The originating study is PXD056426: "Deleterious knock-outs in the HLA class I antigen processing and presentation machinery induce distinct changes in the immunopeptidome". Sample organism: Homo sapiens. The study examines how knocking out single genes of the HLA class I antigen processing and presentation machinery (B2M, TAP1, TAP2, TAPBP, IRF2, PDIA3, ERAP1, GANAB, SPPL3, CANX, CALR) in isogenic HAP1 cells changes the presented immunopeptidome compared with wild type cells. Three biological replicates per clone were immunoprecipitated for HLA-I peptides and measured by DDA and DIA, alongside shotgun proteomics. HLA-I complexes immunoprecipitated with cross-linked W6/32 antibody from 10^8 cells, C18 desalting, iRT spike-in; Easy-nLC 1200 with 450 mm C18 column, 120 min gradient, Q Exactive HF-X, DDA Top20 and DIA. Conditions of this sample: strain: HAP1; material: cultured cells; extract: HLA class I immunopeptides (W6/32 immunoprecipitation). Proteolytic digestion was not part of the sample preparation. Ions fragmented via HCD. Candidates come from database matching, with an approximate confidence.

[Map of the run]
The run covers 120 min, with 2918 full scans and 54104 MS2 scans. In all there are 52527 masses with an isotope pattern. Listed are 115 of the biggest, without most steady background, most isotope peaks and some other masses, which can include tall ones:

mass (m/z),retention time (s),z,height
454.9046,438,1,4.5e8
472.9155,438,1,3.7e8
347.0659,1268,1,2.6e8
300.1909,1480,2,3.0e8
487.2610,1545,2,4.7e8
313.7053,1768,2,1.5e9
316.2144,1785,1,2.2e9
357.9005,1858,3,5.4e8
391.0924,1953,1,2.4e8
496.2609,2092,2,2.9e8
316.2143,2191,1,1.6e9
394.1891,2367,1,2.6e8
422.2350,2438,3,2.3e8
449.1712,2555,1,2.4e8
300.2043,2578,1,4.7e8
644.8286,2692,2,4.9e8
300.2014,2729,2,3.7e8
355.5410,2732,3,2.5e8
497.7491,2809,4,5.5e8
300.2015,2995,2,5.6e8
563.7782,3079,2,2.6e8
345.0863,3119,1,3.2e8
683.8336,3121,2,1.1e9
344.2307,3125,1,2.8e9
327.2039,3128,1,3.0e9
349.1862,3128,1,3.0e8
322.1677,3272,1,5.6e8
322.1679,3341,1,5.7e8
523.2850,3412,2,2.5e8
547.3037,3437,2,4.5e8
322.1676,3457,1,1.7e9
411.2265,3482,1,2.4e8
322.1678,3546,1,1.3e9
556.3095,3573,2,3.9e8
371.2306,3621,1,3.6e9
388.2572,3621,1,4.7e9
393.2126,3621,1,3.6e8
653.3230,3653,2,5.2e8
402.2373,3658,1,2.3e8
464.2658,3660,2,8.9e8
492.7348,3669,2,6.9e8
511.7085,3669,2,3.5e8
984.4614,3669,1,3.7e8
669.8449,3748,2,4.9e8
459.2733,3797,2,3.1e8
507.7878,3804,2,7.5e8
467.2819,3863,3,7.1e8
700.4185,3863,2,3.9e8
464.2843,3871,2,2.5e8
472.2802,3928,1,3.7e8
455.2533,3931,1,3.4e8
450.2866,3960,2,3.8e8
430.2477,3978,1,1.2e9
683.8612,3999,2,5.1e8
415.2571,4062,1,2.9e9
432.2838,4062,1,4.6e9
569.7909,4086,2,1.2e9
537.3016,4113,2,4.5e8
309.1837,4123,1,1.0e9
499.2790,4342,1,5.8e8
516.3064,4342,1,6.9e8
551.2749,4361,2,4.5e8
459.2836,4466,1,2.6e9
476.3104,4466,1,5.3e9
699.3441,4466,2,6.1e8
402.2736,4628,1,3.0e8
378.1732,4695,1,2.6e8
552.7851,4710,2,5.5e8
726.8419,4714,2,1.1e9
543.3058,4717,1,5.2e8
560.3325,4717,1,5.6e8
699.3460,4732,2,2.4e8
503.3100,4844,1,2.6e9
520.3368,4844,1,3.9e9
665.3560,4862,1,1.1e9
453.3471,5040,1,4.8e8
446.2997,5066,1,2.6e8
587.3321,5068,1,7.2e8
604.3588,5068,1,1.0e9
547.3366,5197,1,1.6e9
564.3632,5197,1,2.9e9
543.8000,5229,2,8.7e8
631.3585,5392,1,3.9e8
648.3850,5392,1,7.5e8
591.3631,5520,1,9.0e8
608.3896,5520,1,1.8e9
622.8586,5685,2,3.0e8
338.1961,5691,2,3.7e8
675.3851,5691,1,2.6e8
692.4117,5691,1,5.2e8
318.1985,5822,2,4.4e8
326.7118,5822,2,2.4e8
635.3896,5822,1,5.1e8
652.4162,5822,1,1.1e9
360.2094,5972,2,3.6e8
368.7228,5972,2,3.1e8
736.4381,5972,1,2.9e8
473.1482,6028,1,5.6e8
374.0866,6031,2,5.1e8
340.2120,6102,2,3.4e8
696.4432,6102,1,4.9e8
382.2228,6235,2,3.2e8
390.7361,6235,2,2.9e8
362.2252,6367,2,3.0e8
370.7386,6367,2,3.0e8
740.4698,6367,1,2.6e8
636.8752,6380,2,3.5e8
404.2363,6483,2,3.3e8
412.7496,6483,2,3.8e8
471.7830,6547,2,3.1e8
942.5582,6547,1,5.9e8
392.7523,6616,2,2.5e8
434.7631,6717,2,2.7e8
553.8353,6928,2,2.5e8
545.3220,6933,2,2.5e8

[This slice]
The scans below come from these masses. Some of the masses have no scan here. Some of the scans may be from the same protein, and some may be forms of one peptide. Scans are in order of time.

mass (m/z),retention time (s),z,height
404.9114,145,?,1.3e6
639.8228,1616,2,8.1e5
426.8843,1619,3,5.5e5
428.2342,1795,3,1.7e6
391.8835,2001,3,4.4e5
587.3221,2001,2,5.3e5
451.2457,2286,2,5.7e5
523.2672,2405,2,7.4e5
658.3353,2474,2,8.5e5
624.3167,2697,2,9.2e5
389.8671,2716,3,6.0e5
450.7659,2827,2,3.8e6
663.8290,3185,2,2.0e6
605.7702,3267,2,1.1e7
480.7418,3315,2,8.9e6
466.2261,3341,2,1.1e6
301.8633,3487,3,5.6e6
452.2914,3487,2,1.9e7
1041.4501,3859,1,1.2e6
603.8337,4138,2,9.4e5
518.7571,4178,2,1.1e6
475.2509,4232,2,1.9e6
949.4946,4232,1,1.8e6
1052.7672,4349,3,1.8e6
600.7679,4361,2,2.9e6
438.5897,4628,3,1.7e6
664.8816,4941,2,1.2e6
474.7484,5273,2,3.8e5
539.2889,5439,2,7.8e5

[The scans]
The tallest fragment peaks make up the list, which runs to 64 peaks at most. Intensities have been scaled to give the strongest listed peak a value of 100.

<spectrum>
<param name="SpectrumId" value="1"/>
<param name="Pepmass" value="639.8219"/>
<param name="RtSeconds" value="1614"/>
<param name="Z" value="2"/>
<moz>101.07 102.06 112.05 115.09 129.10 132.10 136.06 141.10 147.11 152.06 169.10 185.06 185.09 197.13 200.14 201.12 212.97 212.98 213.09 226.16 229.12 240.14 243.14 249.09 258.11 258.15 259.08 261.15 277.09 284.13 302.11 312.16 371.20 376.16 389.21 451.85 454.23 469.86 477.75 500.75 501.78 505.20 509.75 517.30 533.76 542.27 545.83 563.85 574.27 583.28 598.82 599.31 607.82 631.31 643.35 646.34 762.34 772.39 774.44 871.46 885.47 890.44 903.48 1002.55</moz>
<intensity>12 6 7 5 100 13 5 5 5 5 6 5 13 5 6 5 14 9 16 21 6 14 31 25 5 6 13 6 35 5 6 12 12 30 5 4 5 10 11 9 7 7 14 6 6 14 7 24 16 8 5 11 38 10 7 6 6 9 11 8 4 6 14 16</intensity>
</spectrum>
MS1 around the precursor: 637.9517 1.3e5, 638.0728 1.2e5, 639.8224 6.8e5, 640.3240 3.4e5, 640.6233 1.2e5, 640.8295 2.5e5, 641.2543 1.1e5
Identified fragments: 607.82 -> p-CH4SO++; 277.09 -> b2; 243.14 -> y2-H2O; 376.16 -> b3; 249.09 -> a2; 213.09 -> b2-CH4SO; 574.27 -> b9++; 1002.55 -> y8; 903.48 -> y7; 509.75 -> b8++; 132.10 -> y1; 259.08 -> b2-H2O; 101.07 -> imm Q; 371.20 -> y3-H2O; 312.16 -> b3-CH4SO; 774.44 -> y6; 631.31 -> p-NH3++; 500.75 -> b8-H2O++; 505.20 -> b4; 501.78 -> y8++; 890.44 -> b7; 762.34 -> b6; 646.34 -> y5; 517.30 -> y4; 261.15 -> y2; 102.06 -> imm E; 389.21 -> y3; 885.47 -> y7-H2O
Best candidate: M[+15.9949]EVEKEKQEL
Posterior probability: 99%
Protein: Nucleoprotein TPR (TPR, P12270)

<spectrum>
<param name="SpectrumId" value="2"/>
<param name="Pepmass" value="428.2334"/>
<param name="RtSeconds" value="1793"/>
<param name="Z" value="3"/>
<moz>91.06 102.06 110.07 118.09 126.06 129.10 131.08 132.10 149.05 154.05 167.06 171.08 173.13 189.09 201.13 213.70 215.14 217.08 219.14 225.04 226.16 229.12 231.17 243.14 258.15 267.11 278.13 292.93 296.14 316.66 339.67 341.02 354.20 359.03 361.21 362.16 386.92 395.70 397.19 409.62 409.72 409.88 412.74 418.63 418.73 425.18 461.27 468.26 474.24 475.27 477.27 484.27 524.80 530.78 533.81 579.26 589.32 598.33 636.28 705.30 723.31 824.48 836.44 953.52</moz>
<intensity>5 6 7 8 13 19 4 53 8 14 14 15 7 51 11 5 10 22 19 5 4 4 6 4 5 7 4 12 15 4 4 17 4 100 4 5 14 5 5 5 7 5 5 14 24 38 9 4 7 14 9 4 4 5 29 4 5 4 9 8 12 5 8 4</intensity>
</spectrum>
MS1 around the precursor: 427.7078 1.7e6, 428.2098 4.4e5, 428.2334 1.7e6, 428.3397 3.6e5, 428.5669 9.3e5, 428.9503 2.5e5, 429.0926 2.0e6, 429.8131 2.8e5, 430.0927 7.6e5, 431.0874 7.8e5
Identified fragments: 189.09 -> a2; 533.81 -> y9++; 217.08 -> b2; 477.27 -> y8++; 118.09 -> y1; 110.07 -> imm H; 102.06 -> imm E; 231.17 -> y2; 589.32 -> y10-H2O++; 412.74 -> y7++; 824.48 -> y7; 953.52 -> y8; 524.80 -> y9-H2O++; 468.26 -> y8-H2O++; 598.33 -> y10++
Best candidate: SEIEGRHKDIV
Posterior probability: 99%
Protein: Syntaxin-3 (STX3, Q13277)

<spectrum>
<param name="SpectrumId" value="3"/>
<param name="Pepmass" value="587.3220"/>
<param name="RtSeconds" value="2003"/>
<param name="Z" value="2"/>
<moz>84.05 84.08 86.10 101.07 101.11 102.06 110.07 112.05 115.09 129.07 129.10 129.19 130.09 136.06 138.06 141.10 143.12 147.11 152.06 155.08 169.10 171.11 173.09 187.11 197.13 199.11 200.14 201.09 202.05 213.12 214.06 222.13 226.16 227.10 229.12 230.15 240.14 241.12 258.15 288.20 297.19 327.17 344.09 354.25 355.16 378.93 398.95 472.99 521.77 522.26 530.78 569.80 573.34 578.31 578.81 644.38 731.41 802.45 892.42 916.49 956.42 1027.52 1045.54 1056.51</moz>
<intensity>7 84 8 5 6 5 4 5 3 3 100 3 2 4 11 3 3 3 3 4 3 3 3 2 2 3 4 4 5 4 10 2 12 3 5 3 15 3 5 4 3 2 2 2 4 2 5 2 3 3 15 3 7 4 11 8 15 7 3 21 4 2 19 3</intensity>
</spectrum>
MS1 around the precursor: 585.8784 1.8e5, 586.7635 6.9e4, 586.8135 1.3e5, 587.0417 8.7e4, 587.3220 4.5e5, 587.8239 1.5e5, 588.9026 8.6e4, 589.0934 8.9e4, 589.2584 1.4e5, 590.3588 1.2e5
Identified fragments: 84.08 -> imm K-NH3; 916.49 -> y9; 1045.54 -> y10; 240.14 -> b2-H2O; 731.41 -> y7; 578.81 -> p-NH3++; 644.38 -> y6; 86.10 -> imm L/I; 84.05 -> imm E-H2O; 573.34 -> y5; 802.45 -> y8; 101.11 -> a1; 258.15 -> b2; 102.06 -> imm E; 578.31 -> p-H2O++; 288.20 -> y2; 355.16 -> b3-NH3; 241.12 -> b2-NH3; 230.15 -> a2; 521.77 -> b10++; 522.26 -> b10++ 13C; 1027.52 -> y10-H2O
Best candidate: KENASAGVERL
Posterior probability: 99%
Protein: Ras-related protein Rab-13 (RAB13, P51153)

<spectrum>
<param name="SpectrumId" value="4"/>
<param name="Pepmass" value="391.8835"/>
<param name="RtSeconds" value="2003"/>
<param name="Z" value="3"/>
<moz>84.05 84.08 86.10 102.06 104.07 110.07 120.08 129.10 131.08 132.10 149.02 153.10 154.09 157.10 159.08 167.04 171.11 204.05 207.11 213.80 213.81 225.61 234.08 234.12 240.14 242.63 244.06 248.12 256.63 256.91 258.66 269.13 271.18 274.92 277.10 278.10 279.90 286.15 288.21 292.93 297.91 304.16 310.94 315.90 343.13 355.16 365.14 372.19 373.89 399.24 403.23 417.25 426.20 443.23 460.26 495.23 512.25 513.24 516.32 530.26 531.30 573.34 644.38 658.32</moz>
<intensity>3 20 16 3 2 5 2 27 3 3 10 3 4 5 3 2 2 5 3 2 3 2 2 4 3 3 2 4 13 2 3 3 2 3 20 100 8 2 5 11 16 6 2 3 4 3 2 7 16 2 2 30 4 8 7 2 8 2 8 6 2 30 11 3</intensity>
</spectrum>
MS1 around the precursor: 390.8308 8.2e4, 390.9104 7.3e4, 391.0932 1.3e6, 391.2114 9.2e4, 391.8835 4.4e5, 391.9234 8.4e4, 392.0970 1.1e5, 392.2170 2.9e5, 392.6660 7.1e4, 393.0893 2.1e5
Same neutral mass as scan 3, in a different charge state and at about the same time. Shared peaks include that scan's y2, y5 and y6.
Identified fragments: 573.34 -> y5; 417.25 -> y3; 84.08 -> imm K-NH3; 86.10 -> imm L/I; 256.63 -> b5-H2O++; 644.38 -> y6; 443.23 -> b4; 512.25 -> b5-H2O; 516.32 -> y4; 372.19 -> b3; 530.26 -> b5; 288.21 -> y2; 426.20 -> b4-NH3; 658.32 -> b7; 132.10 -> y1; 102.06 -> imm E; 258.66 -> y4++; 84.05 -> imm E-H2O; 240.14 -> b2-H2O; 355.16 -> b3-NH3; 271.18 -> y2-NH3; 399.24 -> y3-H2O
Best candidate: KENASAGVERL
Posterior probability: 99%
Protein: Ras-related protein Rab-13 (RAB13, P51153)

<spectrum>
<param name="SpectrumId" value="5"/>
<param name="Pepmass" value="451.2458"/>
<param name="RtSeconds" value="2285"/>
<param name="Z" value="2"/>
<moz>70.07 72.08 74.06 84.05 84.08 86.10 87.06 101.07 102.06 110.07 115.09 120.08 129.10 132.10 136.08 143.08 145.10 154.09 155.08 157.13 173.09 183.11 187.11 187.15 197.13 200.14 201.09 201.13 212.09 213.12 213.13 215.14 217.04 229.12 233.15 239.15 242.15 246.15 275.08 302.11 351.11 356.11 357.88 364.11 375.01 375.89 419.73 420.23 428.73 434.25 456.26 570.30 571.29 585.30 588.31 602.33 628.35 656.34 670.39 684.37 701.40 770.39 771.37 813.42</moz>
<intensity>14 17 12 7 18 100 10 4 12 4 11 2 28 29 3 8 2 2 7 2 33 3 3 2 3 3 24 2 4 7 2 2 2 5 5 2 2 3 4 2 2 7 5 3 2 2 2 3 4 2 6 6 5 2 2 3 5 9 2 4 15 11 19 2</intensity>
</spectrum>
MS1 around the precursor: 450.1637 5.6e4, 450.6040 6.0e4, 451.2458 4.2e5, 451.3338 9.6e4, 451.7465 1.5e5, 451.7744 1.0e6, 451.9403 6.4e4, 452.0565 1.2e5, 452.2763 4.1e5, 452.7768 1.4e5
Identified fragments: 86.10 -> imm L/I; 173.09 -> a2; 132.10 -> y1; 201.09 -> b2; 72.08 -> imm V; 701.40 -> y6; 102.06 -> imm E; 770.39 -> b7; 87.06 -> imm N; 656.34 -> b6; 84.05 -> imm E-H2O; 456.26 -> b4; 229.12 -> y2-NH3; 628.35 -> a6; 684.37 -> y6-NH3; 246.15 -> y2; 602.33 -> y5; 813.42 -> y7-NH3; 585.30 -> y5-NH3
Best candidate: AEVRAENL
Posterior probability: 99%
Protein: Nucleoprotein TPR (TPR, P12270)

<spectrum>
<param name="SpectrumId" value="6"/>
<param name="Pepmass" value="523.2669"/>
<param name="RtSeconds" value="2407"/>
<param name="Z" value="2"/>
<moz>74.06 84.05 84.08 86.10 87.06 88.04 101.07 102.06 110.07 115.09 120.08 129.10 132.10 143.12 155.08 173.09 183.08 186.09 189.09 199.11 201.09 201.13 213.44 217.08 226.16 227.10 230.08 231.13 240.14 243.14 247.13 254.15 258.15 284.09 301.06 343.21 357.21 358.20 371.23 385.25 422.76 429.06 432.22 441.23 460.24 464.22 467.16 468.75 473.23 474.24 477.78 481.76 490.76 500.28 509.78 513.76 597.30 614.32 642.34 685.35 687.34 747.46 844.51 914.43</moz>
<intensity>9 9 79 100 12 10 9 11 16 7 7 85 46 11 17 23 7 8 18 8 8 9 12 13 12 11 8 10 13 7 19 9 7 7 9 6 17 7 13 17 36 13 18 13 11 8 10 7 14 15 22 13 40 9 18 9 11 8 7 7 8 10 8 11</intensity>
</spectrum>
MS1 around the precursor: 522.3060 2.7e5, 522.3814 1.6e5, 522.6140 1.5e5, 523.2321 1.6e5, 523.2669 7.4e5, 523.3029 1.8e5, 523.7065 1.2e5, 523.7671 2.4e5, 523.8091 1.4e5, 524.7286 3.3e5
Identified fragments: 86.10 -> imm L/I; 84.08 -> imm K-NH3; 132.10 -> y1; 247.13 -> y2; 371.23 -> b3; 240.14 -> b2-H2O; 87.06 -> imm N; 914.43 -> b8; 102.06 -> imm E; 597.30 -> b5-NH3; 88.04 -> imm D; 500.28 -> b4; 84.05 -> imm E-H2O; 614.32 -> b5; 258.15 -> b2; 685.35 -> b6
Best candidate: KELENANDL
Posterior probability: 99%
Protein: Nucleoprotein TPR (TPR, P12270)

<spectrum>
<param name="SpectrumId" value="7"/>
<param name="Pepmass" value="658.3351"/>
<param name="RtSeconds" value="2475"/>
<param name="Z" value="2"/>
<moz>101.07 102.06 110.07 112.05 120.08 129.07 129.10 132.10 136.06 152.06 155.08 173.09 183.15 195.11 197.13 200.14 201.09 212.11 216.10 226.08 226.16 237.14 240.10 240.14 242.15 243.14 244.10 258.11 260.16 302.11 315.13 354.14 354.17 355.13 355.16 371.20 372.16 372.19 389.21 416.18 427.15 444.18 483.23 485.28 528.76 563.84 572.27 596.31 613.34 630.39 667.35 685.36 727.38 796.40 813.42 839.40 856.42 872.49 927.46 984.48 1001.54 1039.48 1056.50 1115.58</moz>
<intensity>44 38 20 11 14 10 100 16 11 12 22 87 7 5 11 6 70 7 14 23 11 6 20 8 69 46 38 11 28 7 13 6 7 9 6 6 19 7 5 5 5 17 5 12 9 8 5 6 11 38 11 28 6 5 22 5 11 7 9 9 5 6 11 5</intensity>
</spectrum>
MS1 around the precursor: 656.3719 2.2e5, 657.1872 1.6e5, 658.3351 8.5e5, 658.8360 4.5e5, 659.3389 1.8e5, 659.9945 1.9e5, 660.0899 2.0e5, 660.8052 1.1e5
Identified fragments: 173.09 -> a2; 201.09 -> b2; 242.15 -> y2-H2O; 243.14 -> y2-NH3; 101.07 -> imm Q; 102.06 -> imm E; 685.36 -> b6; 260.16 -> y2; 813.42 -> b7; 372.16 -> int. QNE; 444.18 -> b4; 132.10 -> y1; 315.13 -> b3; 485.28 -> int. NEKI; 667.35 -> b6-H2O; 1056.50 -> b9; 927.46 -> b8; 528.76 -> b9++; 872.49 -> y7; 372.19 -> int. NEK; 354.14 -> int. QNE-H2O; 371.20 -> y3-H2O; 1039.48 -> b9-NH3; 416.18 -> a4; 1001.54 -> y8; 427.15 -> b4-NH3; 1115.58 -> y9; 572.27 -> b5; 796.40 -> b7-NH3; 389.21 -> y3
Best candidate: AENEKIQNEQL
Posterior probability: 99%
Protein: Nucleoprotein TPR (TPR, P12270)

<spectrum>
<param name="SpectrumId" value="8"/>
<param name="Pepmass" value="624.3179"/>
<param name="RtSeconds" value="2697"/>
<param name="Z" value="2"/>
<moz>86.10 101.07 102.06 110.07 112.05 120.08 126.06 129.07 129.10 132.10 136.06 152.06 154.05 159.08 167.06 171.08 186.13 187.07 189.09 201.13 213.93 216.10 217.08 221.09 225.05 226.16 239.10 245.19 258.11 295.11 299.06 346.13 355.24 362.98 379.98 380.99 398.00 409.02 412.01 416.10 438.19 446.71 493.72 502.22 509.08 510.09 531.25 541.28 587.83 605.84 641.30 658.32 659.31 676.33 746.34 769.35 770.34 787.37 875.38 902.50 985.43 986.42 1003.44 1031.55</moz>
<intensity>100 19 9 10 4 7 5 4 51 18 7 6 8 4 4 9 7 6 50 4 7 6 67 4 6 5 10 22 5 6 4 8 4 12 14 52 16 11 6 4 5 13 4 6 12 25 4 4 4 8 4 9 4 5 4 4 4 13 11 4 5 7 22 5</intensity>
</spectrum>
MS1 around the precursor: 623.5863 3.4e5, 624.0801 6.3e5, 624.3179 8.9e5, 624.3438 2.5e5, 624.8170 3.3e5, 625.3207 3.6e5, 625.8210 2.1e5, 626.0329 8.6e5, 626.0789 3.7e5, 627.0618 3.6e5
Identified fragments: 86.10 -> imm L/I; 217.08 -> b2; 189.09 -> a2; 245.19 -> y2; 1003.44 -> b9; 101.07 -> imm Q; 132.10 -> y1; 875.38 -> b8; 102.06 -> imm E; 346.13 -> b3; 186.13 -> int. GK; 986.42 -> b9-NH3; 187.07 -> int. EG; 216.10 -> int. SQ; 502.22 -> b9++; 438.19 -> b8++; 1031.55 -> y9; 985.43 -> b9-H2O; 258.11 -> int. QE; 902.50 -> y8; 746.34 -> b7; 159.08 -> int. EG-CO; 531.25 -> b5; 355.24 -> y3-H2O
Best candidate: SEEGKSQEQIL
Posterior probability: 99%
Protein: Nucleoprotein TPR (TPR, P12270)

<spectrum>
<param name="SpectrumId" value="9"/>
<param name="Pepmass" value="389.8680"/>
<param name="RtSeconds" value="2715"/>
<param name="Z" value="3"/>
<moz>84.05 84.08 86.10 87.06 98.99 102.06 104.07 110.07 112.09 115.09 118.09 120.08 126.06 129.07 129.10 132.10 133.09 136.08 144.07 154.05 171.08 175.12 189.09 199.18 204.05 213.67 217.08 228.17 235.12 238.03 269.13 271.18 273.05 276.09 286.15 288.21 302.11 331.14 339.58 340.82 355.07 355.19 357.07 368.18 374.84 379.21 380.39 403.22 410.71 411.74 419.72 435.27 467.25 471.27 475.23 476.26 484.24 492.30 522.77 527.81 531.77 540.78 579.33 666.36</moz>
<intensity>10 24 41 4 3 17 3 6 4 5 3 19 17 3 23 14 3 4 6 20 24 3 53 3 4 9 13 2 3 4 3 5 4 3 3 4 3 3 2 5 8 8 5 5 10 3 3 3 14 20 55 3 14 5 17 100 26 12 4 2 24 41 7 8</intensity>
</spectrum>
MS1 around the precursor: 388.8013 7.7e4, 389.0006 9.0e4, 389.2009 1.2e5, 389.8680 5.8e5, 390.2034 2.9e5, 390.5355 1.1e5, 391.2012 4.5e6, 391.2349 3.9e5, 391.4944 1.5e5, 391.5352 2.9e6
Identified fragments: 476.26 -> y8++; 189.09 -> a2; 86.10 -> imm L/I; 540.78 -> y9++; 531.77 -> y9-H2O++; 411.74 -> y7++; 120.08 -> imm F; 102.06 -> imm E; 467.25 -> y8-H2O++; 132.10 -> y1; 217.08 -> b2; 492.30 -> y4; 84.05 -> imm E-H2O; 666.36 -> y6; 579.33 -> y5; 271.18 -> y2-NH3; 112.09 -> imm R-NH3; 288.21 -> y2; 435.27 -> y3; 403.22 -> y7-NH3++; 286.15 -> int. ER
Best candidate: SEERSSGFRL
Posterior probability: 99%
Protein: Ran-binding protein 3 (RANBP3, Q9H6Z4)

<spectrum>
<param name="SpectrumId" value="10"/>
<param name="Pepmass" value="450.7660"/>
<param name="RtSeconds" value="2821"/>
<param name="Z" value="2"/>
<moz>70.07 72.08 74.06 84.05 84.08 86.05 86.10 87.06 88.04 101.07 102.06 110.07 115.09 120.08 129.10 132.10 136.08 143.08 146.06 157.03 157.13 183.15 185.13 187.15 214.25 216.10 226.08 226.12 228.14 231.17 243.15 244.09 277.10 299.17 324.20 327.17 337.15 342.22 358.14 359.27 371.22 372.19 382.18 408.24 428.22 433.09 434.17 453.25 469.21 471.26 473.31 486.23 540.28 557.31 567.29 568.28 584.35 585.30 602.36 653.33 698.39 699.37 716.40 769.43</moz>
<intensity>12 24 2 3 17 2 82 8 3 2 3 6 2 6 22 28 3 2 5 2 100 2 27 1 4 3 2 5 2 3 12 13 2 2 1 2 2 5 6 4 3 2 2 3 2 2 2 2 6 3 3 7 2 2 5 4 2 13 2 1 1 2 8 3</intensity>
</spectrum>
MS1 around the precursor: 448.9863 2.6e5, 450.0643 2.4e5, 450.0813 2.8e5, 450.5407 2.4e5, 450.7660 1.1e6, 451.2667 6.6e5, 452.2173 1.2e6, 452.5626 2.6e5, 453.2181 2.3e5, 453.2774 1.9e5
Identified fragments: 157.13 -> a2; 86.10 -> imm L/I; 132.10 -> y1; 185.13 -> b2; 72.08 -> imm V; 84.08 -> imm K-NH3; 244.09 -> int. NE; 243.15 -> int. NK; 87.06 -> imm N; 716.40 -> y6; 486.23 -> int. NENK; 358.14 -> int. NEN; 342.22 -> int. NKV; 359.27 -> y3; 473.31 -> y4; 769.43 -> b7; 231.17 -> y2; 84.05 -> imm E-H2O; 471.26 -> int. ENKV; 216.10 -> int. NE-CO; 102.06 -> imm E; 228.14 -> int. LN; 299.17 -> b3; 226.08 -> int. NE-H2O; 699.37 -> y6-NH3; 584.35 -> y5-H2O; 372.19 -> int. ENK; 428.22 -> b4; 602.36 -> y5; 327.17 -> b6-NH3++; 698.39 -> y6-H2O; 653.33 -> b6-NH3
Best candidate: ALNENKVL
Posterior probability: 99%
Protein: Beta-lactoglobulin (LGB, P02754, Bos taurus), a common contaminant

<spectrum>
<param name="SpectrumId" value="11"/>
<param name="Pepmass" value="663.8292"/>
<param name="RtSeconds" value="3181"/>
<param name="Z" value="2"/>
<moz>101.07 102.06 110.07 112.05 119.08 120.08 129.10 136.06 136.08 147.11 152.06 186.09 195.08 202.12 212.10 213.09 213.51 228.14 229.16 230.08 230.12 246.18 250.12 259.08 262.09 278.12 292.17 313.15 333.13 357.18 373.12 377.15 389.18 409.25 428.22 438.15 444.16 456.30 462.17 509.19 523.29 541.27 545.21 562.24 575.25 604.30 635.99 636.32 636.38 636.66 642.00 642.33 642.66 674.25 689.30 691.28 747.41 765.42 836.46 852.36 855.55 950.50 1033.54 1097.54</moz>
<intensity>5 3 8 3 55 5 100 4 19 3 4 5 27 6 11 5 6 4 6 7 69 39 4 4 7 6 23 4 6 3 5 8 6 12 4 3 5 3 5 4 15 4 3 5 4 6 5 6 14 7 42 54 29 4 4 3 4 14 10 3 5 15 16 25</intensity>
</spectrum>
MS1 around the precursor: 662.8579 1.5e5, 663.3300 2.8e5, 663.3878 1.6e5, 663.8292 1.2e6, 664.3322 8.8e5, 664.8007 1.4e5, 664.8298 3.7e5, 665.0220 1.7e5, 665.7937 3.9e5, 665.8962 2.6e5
Identified fragments: 230.12 -> b2; 246.18 -> y2; 1097.54 -> y9; 136.08 -> imm Y; 1033.54 -> y9-CH4SO; 523.29 -> y4; 950.50 -> y8; 636.38 -> y5; 765.42 -> y6; 409.25 -> y3; 212.10 -> b2-H2O; 836.46 -> y7; 377.15 -> b3; 202.12 -> a2; 604.30 -> y10-H2O++; 333.13 -> int. M[+15.9949]NA; 229.16 -> y2-NH3; 101.07 -> imm Q; 462.17 -> int. M[+15.9949]NAE; 562.24 -> b5; 213.09 -> b2-NH3; 747.41 -> y6-H2O; 428.22 -> int. NAEL; 313.15 -> b3-CH4SO; 674.25 -> b6-NH3; 102.06 -> imm E; 357.18 -> int. ELN; 545.21 -> b5-NH3; 691.28 -> b6
Best candidate: TQM[+15.9949]NAELNYKV
Posterior probability: 99%
Protein: Glycolipid transfer protein (GLTP, Q9NZD2)

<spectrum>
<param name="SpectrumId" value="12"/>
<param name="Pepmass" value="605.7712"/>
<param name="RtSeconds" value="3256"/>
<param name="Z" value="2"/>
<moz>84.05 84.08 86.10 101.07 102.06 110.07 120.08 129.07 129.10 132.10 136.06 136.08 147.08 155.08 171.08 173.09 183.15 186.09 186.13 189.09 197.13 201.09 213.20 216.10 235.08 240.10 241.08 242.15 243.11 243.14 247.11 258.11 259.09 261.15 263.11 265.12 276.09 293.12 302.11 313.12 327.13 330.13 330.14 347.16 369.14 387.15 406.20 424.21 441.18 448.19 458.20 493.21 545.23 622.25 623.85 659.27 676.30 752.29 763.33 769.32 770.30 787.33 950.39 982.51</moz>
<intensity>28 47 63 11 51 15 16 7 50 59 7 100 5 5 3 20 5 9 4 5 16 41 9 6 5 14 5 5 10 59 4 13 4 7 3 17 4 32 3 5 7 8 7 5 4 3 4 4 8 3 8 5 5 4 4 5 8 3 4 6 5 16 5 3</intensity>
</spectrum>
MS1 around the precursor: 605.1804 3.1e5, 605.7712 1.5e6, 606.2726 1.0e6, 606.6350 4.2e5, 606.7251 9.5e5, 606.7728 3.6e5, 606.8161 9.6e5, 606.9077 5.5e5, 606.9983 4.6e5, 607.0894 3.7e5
Identified fragments: 136.08 -> imm Y; 86.10 -> imm L/I; 243.14 -> y2-H2O; 132.10 -> y1; 102.06 -> imm E; 201.09 -> b2; 293.12 -> int. YE; 84.05 -> imm E-H2O; 173.09 -> a2; 265.12 -> int. YE-CO; 787.33 -> b8; 240.10 -> int. EQ-H2O; 258.11 -> int. EQ; 101.07 -> imm Q; 243.11 -> int. GGQ; 186.09 -> int. GQ; 330.13 -> b3; 330.14 -> int. QSGG; 261.15 -> y2; 769.32 -> b8-H2O; 216.10 -> int. QS; 659.27 -> b7; 545.23 -> b5; 770.30 -> b8-NH3; 241.08 -> int. EE-H2O; 950.39 -> b9; 259.09 -> int. EE; 369.14 -> int. EEQ-H2O; 406.20 -> y3-H2O; 424.21 -> y3; 387.15 -> int. EEQ
Best candidate: AEEQSGGQYEL
Posterior probability: 99%
Protein: Ubl carboxyl-terminal hydrolase 18 (USP18, Q9UMW8)

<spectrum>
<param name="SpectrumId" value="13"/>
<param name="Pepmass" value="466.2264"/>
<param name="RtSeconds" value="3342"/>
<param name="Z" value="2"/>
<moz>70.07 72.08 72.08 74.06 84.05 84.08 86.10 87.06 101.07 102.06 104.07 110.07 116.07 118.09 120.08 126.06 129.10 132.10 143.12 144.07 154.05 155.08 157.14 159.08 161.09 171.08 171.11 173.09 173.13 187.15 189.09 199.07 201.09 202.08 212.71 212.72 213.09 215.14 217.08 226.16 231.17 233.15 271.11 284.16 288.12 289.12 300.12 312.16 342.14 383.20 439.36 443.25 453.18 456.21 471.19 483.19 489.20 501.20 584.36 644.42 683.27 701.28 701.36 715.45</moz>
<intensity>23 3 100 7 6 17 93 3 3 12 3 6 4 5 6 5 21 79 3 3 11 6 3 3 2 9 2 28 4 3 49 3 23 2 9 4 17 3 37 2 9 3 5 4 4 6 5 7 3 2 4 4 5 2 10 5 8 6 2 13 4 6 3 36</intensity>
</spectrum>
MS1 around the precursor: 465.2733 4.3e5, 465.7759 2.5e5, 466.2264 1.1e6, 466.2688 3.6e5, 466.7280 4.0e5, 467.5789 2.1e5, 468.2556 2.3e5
Identified fragments: 86.10 -> imm L/I; 132.10 -> y1; 173.09 -> a2; 201.09 -> b2; 70.07 -> imm P; 102.06 -> imm E; 471.19 -> b6-H2O; 231.17 -> y2; 489.20 -> b6; 312.16 -> int. PDV; 84.05 -> imm E-H2O; 701.28 -> b8; 289.12 -> int. SGGS; 300.12 -> int. SPD; 683.27 -> b8-H2O; 288.12 -> b3; 443.25 -> y4; 72.08 -> imm V; 202.08 -> int. SGG
Best candidate: AESGGSPDVL
Posterior probability: 99%
Protein: Tumor necrosis factor receptor type 1-associated DEATH domain protein (TRADD, Q15628)

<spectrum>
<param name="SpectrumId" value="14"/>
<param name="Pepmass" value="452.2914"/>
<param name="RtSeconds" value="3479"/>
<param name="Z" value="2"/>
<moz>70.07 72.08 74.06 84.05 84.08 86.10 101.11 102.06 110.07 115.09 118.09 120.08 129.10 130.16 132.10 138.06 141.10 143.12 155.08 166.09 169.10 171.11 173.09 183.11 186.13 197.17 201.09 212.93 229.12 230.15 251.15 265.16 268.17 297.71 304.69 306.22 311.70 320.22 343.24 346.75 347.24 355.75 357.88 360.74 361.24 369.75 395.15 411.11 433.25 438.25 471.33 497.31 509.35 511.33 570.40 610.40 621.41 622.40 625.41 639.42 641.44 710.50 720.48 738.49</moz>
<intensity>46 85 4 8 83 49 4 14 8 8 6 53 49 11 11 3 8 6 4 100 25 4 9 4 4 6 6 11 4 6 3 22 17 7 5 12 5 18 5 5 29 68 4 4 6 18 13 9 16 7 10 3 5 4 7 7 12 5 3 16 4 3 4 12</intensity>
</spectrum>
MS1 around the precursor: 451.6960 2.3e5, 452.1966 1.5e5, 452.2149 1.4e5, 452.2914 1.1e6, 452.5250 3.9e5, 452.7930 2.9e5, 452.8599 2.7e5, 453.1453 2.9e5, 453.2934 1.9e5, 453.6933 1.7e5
Identified fragments: 166.09 -> y1; 72.08 -> imm V; 84.08 -> imm K-NH3; 120.08 -> imm F; 86.10 -> imm L/I; 70.07 -> imm P; 169.10 -> int. PA; 265.16 -> y2; 369.75 -> b7++; 320.22 -> b6++; 268.17 -> int. PAV; 433.25 -> y4; 639.42 -> b6; 621.41 -> b6-H2O; 738.49 -> b7; 471.33 -> b4; 141.10 -> int. PA-CO; 143.12 -> int. AV-CO; 361.24 -> b7-NH3++; 230.15 -> b2; 343.24 -> int. TKI; 311.70 -> b6-NH3++; 622.40 -> b6-NH3; 101.11 -> a1; 720.48 -> b7-H2O; 74.06 -> imm T; 360.74 -> b7-H2O++; 171.11 -> int. AV; 710.50 -> a7
Best candidate: KTKIPAVF
Posterior probability: 98%
Protein: Beta-lactoglobulin (LGB, P02754, Bos taurus), a common contaminant

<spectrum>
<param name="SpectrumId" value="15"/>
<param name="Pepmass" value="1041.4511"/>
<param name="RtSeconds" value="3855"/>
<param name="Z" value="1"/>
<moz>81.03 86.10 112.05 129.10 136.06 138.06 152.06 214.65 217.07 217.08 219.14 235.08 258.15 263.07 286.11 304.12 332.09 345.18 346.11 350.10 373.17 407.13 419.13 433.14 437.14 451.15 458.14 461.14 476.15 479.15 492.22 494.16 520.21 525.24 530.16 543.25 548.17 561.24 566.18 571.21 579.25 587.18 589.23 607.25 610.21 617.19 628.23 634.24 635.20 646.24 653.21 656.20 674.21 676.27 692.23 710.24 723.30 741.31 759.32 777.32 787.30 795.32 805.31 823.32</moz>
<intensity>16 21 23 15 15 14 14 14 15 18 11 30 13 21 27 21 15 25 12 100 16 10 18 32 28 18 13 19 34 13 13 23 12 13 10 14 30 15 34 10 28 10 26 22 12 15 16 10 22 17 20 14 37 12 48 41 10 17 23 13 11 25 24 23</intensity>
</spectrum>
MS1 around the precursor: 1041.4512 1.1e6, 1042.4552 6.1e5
Identified fragments: 350.10 -> int. SM[+15.9949]D; 692.23 -> b7-H2O; 710.24 -> b7; 566.18 -> b5; 548.17 -> b5-H2O; 437.14 -> int. SM[+15.9949]DS; 795.32 -> a8; 345.18 -> int. SGIS; 805.31 -> b8-H2O; 759.32 -> b8-CH4SO; 823.32 -> b8; 635.20 -> b6-H2O; 304.12 -> b3; 86.10 -> imm L/I; 653.21 -> b6; 217.08 -> b2; 451.15 -> b4; 646.24 -> b7-CH4SO; 373.17 -> int. DSGI; 332.09 -> int. SM[+15.9949]D-H2O; 258.15 -> int. SGI; 479.15 -> int. ESM[+15.9949]D; 219.14 -> y2; 407.13 -> int. M[+15.9949]DSG
Best candidate: SESM[+15.9949]DSGISL
Posterior probability: 99%
Protein: Caspase-3 (CASP3, P42574)

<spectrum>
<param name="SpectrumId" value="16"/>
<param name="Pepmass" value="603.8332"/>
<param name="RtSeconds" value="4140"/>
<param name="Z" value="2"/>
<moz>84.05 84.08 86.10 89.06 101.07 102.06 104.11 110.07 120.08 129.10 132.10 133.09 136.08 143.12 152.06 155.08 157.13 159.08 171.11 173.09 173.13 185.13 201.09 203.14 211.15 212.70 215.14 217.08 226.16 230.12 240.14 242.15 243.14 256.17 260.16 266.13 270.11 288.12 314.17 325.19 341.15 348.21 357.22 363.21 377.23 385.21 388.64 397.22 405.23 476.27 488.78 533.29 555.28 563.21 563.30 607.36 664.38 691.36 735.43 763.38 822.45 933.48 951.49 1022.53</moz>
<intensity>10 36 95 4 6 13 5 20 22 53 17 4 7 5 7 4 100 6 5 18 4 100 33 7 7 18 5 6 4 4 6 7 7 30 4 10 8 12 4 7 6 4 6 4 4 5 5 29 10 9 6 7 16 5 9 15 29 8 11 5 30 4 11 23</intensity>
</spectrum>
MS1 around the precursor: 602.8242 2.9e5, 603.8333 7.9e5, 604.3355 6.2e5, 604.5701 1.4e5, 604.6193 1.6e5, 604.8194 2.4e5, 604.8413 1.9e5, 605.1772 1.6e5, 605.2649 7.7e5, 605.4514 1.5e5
Identified fragments: 185.13 -> b2; 157.13 -> a2; 86.10 -> imm L/I; 201.09 -> int. AE; 822.45 -> y8; 256.17 -> b3; 664.38 -> y6; 397.22 -> y3; 1022.53 -> y10; 110.07 -> imm H; 173.09 -> int. AE-CO; 132.10 -> y1; 607.36 -> y5; 102.06 -> imm E; 288.12 -> int. AES; 951.49 -> y9; 735.43 -> y7; 266.13 -> int. HQ; 84.05 -> imm E-H2O; 405.23 -> int. GPLH; 476.27 -> int. PLHQ; 270.11 -> int. AES-H2O; 243.14 -> y2-NH3; 211.15 -> int. PL; 242.15 -> y2-H2O; 217.08 -> int. ES; 357.22 -> a4; 101.07 -> imm Q; 159.08 -> int. SA; 385.21 -> b4; 260.16 -> y2; 933.48 -> y9-H2O; 155.08 -> int. GP; 314.17 -> int. LAE; 348.21 -> int. PLH
Best candidate: ALAESAGPLHQL
Posterior probability: 99%
Protein: Zinc transporter ZIP1 (SLC39A1, Q9NY26)

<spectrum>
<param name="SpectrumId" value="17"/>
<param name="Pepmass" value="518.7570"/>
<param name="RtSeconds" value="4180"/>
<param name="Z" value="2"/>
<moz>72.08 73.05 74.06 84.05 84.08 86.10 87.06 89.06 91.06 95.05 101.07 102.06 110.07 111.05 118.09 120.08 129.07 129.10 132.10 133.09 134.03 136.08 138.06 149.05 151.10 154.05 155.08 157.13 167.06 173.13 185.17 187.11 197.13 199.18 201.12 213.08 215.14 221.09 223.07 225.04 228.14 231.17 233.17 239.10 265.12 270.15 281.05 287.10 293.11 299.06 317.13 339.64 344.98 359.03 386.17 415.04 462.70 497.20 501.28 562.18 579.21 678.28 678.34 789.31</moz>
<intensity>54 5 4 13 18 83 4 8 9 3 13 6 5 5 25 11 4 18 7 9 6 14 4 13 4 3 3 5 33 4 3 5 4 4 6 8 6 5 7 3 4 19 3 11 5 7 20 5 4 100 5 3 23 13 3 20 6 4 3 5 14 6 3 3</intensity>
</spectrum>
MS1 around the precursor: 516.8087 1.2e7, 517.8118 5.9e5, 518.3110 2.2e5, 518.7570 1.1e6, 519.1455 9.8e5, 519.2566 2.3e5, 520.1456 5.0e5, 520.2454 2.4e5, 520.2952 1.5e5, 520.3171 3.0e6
Identified fragments: 86.10 -> imm L/I; 72.08 -> imm V; 118.09 -> y1; 231.17 -> y2; 136.08 -> imm Y; 579.21 -> b5; 101.07 -> imm Q; 84.05 -> imm E-H2O; 102.06 -> imm E; 678.28 -> b6; 562.18 -> b5-NH3; 265.12 -> a2; 287.10 -> int. DGN; 293.11 -> b2; 87.06 -> imm N; 789.31 -> b7-NH3; 386.17 -> int. DGNV
Best candidate: YEDGNVQLV
Posterior probability: 99%
Protein: F-actin-capping protein subunit alpha-1 (CAPZA1, P52907) (or a close relative)

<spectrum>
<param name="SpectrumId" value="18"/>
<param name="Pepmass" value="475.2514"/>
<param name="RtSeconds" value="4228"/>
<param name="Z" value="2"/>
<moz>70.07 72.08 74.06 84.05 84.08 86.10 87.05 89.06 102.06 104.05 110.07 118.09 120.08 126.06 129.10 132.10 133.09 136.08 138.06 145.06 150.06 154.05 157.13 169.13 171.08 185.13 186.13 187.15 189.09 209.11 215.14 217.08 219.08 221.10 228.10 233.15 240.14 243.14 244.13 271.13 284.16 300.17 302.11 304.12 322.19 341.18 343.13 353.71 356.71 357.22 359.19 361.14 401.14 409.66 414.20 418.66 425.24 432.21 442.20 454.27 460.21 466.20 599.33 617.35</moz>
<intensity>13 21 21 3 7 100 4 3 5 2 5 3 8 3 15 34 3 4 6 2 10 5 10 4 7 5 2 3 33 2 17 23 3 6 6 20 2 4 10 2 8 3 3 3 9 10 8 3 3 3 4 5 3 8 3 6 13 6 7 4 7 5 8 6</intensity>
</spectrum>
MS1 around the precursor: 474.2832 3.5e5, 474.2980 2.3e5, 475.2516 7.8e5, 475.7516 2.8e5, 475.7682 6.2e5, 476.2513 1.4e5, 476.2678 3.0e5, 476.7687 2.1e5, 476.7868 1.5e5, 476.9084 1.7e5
Identified fragments: 86.10 -> imm L/I; 132.10 -> y1; 189.09 -> a2; 217.08 -> b2; 74.06 -> imm T; 72.08 -> imm V; 233.15 -> y2; 215.14 -> y2-H2O; 244.13 -> int. SGV; 343.13 -> b4-H2O; 460.21 -> b5; 442.20 -> b5-H2O; 432.21 -> a5; 102.06 -> imm E; 361.14 -> b4; 359.19 -> y4-H2O; 84.05 -> imm E-H2O; 357.22 -> int. SGVI; 304.12 -> b3; 145.06 -> int. SG
Best candidate: SESGVIGSTL
Posterior probability: 99%
Protein: Protein lin-54 homolog (LIN54, Q6MZP7)

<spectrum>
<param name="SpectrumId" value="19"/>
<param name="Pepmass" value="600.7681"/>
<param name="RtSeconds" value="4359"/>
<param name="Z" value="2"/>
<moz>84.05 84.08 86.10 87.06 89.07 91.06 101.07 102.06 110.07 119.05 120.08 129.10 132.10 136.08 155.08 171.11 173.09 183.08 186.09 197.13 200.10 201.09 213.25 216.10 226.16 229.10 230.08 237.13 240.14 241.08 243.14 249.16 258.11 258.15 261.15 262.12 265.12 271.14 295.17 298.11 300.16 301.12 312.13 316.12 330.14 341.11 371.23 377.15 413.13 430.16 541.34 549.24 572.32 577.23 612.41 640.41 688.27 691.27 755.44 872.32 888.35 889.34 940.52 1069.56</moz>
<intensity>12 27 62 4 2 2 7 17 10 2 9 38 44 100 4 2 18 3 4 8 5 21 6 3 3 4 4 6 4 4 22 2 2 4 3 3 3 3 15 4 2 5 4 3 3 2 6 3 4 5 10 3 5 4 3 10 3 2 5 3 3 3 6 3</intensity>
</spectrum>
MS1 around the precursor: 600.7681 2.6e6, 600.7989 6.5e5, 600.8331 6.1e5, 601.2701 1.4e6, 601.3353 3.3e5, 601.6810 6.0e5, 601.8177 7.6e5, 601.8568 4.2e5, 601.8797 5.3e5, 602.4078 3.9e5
Identified fragments: 136.08 -> imm Y; 86.10 -> imm L/I; 132.10 -> y1; 201.09 -> b2; 173.09 -> a2; 102.06 -> imm E; 295.17 -> y2; 84.05 -> imm E-H2O; 120.08 -> imm F; 237.13 -> int. TY-CO; 430.16 -> b4; 577.23 -> b5; 87.06 -> imm N; 230.08 -> int. DN; 229.10 -> int. NN; 312.13 -> int. NNT-H2O; 413.13 -> b4-NH3; 298.11 -> b3-H2O; 889.34 -> b8-NH3; 316.12 -> b3; 330.14 -> int. NNT; 262.12 -> int. NF; 216.10 -> int. NT; 183.08 -> b2-H2O; 265.12 -> int. TY; 888.35 -> b8-H2O; 377.15 -> int. DNF; 549.24 -> a5; 691.27 -> b6
Best candidate: AEDNFNNTYI
Posterior probability: 99%
Protein: Ras-related protein Rab-13 (RAB13, P51153)

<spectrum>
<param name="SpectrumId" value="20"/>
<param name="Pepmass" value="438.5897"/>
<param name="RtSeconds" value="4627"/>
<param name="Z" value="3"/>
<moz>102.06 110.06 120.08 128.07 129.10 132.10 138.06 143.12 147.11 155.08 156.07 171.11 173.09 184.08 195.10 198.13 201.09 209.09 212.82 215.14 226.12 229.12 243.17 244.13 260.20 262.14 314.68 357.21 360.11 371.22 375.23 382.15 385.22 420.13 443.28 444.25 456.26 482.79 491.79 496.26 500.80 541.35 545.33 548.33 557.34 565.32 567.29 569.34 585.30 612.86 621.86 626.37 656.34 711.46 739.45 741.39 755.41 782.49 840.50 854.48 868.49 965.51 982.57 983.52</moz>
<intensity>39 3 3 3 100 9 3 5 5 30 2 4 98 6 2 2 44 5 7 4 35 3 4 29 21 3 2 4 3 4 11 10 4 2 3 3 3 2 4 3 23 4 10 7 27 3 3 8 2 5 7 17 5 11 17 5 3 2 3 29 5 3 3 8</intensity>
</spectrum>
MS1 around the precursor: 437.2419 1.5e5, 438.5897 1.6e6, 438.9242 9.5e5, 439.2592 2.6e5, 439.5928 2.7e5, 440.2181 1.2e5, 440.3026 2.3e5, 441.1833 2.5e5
Identified fragments: 173.09 -> a2; 201.09 -> b2; 102.06 -> imm E; 244.13 -> int. DK; 557.34 -> y10++; 500.80 -> y9++; 260.20 -> y2; 375.23 -> y3; 545.33 -> y5; 132.10 -> y1; 548.33 -> y10-H2O++; 621.86 -> y11++; 612.86 -> y11-H2O++; 656.34 -> b6; 143.12 -> int. LG-CO; 243.17 -> y2-NH3; 385.22 -> int. LDR; 357.21 -> y3-H2O; 491.79 -> y9-H2O++; 171.11 -> int. LG; 443.28 -> y8++; 456.26 -> int. LDRA; 567.29 -> b5-H2O; 229.12 -> int. LD; 982.57 -> y9-H2O; 585.30 -> b5
Best candidate: AELDRALGIDKL
Posterior probability: 99%
Protein: Nuclear receptor coactivator 1 (NCOA1, Q15788)

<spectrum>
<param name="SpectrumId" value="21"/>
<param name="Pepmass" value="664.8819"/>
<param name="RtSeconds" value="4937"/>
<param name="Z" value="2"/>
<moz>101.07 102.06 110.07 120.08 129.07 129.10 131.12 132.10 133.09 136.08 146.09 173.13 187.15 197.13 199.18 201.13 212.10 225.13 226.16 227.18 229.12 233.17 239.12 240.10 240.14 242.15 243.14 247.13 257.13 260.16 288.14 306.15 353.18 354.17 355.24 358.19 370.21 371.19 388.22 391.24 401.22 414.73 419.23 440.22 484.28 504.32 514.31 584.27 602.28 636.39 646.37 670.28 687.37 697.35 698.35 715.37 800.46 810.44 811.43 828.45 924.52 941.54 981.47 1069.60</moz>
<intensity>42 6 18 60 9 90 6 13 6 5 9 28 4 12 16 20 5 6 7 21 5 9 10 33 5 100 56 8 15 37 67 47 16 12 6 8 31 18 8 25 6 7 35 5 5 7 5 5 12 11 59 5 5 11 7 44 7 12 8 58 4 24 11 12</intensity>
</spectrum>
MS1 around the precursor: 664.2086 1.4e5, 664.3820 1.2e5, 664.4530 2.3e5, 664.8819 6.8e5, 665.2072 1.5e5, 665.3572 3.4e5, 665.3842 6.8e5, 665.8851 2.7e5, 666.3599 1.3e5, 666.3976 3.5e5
Identified fragments: 242.15 -> y2-H2O; 828.45 -> b7; 243.14 -> y2-NH3; 715.37 -> b6; 101.07 -> imm Q; 260.16 -> y2; 370.21 -> y3-H2O; 941.54 -> b8; 371.19 -> y3-NH3; 132.10 -> y1; 1069.60 -> b9; 602.28 -> b5; 810.44 -> b7-H2O; 697.35 -> b6-H2O; 358.19 -> b6++; 811.43 -> b7-NH3; 388.22 -> y3; 698.35 -> b6-NH3; 800.46 -> a7; 414.73 -> b7++; 102.06 -> imm E; 355.24 -> int. ILQ; 484.28 -> y4-NH3; 687.37 -> a6; 240.14 -> b2-H2O; 584.27 -> b5-H2O; 924.52 -> b8-NH3
Best candidate: KEENTIILQQL
Posterior probability: 99%
Protein: Neurolysin, mitochondrial (NLN, Q9BYT8)

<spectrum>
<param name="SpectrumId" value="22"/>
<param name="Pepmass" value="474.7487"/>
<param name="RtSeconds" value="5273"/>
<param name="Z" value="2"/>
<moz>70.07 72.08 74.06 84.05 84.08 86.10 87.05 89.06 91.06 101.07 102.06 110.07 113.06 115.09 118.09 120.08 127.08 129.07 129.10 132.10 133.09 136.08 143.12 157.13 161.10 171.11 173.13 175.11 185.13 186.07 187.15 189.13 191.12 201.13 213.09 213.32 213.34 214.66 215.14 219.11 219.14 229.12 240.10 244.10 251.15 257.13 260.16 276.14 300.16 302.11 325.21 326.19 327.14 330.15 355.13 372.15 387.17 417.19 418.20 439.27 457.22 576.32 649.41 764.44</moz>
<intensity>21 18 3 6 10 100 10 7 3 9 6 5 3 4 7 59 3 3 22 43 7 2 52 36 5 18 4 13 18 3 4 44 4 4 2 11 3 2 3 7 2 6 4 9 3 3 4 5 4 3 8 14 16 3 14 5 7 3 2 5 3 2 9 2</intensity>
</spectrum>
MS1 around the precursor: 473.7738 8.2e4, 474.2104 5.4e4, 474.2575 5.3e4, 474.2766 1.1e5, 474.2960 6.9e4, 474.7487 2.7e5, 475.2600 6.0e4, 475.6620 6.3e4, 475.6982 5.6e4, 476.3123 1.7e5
Identified fragments: 86.10 -> imm L/I; 120.08 -> imm F; 143.12 -> a2; 189.13 -> y2; 132.10 -> y1; 171.11 -> b2; 101.07 -> imm Q; 244.10 -> int. DQ; 219.11 -> int. FA; 84.05 -> imm Q-NH3; 229.12 -> int. LD; 276.14 -> int. QF; 372.15 -> int. DQQ; 201.13 -> int. LD-CO; 260.16 -> y3; 191.12 -> int. FA-CO; 129.07 -> int. AG; 257.13 -> int. QQ
Best candidate: GLDQQFAGL
Posterior probability: 95%
Protein: ATP-dependent RNA helicase DDX3X (DDX3X, O00571)
Apparently also in the isolation window: ALDPIIHGL [z=2] - 185.13 -> b2; 300.16 -> b3; 326.19 -> y3; 439.27 -> y4; 649.41 -> y6; 764.44 -> y7

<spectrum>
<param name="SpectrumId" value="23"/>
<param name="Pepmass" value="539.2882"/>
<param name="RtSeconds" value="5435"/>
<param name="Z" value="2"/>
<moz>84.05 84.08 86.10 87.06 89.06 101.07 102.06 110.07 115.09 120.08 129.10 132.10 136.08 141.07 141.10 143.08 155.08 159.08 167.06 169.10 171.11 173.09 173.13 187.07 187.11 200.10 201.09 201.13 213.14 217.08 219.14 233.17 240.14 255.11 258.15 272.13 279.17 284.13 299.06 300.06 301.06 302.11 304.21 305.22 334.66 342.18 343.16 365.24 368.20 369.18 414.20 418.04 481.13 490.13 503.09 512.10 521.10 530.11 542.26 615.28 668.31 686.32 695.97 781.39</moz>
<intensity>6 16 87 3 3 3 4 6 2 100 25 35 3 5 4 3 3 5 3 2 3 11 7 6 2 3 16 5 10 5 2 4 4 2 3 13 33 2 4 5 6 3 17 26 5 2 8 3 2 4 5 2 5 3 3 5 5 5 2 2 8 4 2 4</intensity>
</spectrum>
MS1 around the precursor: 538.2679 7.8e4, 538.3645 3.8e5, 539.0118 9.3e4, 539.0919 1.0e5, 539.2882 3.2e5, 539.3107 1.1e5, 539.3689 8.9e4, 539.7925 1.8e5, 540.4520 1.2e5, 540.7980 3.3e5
Identified fragments: 120.08 -> imm F; 86.10 -> imm L/I; 132.10 -> y1; 279.17 -> y2; 201.09 -> b2; 272.13 -> b3; 173.09 -> a2; 668.31 -> b8-H2O; 343.16 -> b4; 173.13 -> int. SI-CO; 84.05 -> imm E-H2O; 414.20 -> b5; 201.13 -> int. SI; 240.14 -> int. GSI-H2O; 102.06 -> imm E; 781.39 -> b9-H2O; 686.32 -> b8; 143.08 -> int. AA; 101.07 -> imm Q; 200.10 -> int. AQ; 258.15 -> int. GSI; 115.09 -> int. AA-CO; 342.18 -> int. AAAQ; 542.26 -> b6
Best candidate: AEAAAQGSIFL
Posterior probability: 99%
Protein: Homeobox protein SIX5 (SIX5, Q8N196)

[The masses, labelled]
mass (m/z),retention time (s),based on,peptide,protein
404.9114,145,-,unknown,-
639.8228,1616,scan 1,M[+15.9949]EVEKEKQEL,TPR
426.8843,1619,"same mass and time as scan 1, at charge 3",M[+15.9949]EVEKEKQEL,TPR
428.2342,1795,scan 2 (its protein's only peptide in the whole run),SEIEGRHKDIV,STX3 (rests on one peptide)
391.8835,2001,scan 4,KENASAGVERL,RAB13
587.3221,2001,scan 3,KENASAGVERL,RAB13
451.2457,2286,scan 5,AEVRAENL,TPR
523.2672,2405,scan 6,KELENANDL,TPR
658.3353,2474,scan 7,AENEKIQNEQL,TPR
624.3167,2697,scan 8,SEEGKSQEQIL,TPR
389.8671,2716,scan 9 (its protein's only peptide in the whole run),SEERSSGFRL,RANBP3 (rests on one peptide)
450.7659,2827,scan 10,ALNENKVL,"LGB of Bos taurus, a contaminant"
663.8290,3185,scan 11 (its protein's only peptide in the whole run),TQM[+15.9949]NAELNYKV,GLTP (rests on one peptide)
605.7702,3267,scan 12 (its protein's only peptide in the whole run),AEEQSGGQYEL,USP18 (rests on one peptide)
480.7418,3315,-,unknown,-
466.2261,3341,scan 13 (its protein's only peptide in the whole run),AESGGSPDVL,TRADD (rests on one peptide)
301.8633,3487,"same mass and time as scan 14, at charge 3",KTKIPAVF,"LGB of Bos taurus, a contaminant"
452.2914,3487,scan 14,KTKIPAVF,"LGB of Bos taurus, a contaminant"
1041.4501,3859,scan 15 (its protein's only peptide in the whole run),SESM[+15.9949]DSGISL,CASP3 (rests on one peptide)
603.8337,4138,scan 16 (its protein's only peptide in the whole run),ALAESAGPLHQL,SLC39A1 (rests on one peptide)
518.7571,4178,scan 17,YEDGNVQLV,CAPZA1 (or a close relative)
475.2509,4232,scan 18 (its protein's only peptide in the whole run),SESGVIGSTL,LIN54 (rests on one peptide)
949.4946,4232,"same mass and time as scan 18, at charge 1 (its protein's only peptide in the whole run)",SESGVIGSTL,LIN54 (rests on one peptide)
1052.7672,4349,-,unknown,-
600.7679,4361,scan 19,AEDNFNNTYI,RAB13
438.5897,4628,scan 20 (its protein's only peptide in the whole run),AELDRALGIDKL,NCOA1 (rests on one peptide)
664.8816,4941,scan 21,KEENTIILQQL,NLN
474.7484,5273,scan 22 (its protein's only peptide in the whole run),GLDQQFAGL,DDX3X (rests on one peptide)
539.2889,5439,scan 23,AEAAAQGSIFL,SIX5

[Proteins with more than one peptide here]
- Scans 1, 5, 6, 7 and 8: 5 peptides of Nucleoprotein TPR (TPR, P12270). These scans cover residues 351-359, 687-697, 777-784, 1009-1018 and 1187-1197 of its 2363 residues.
- Scans 3, 4 and 19: 2 peptides of Ras-related protein Rab-13 (RAB13, P51153). These scans cover residues 29-38 and 107-117 of its 203 residues.
- Scans 10 and 14: 2 peptides of Beta-lactoglobulin (LGB, P02754, Bos taurus), a common contaminant. These scans cover residues 91-98 and 102-109 of its 178 residues.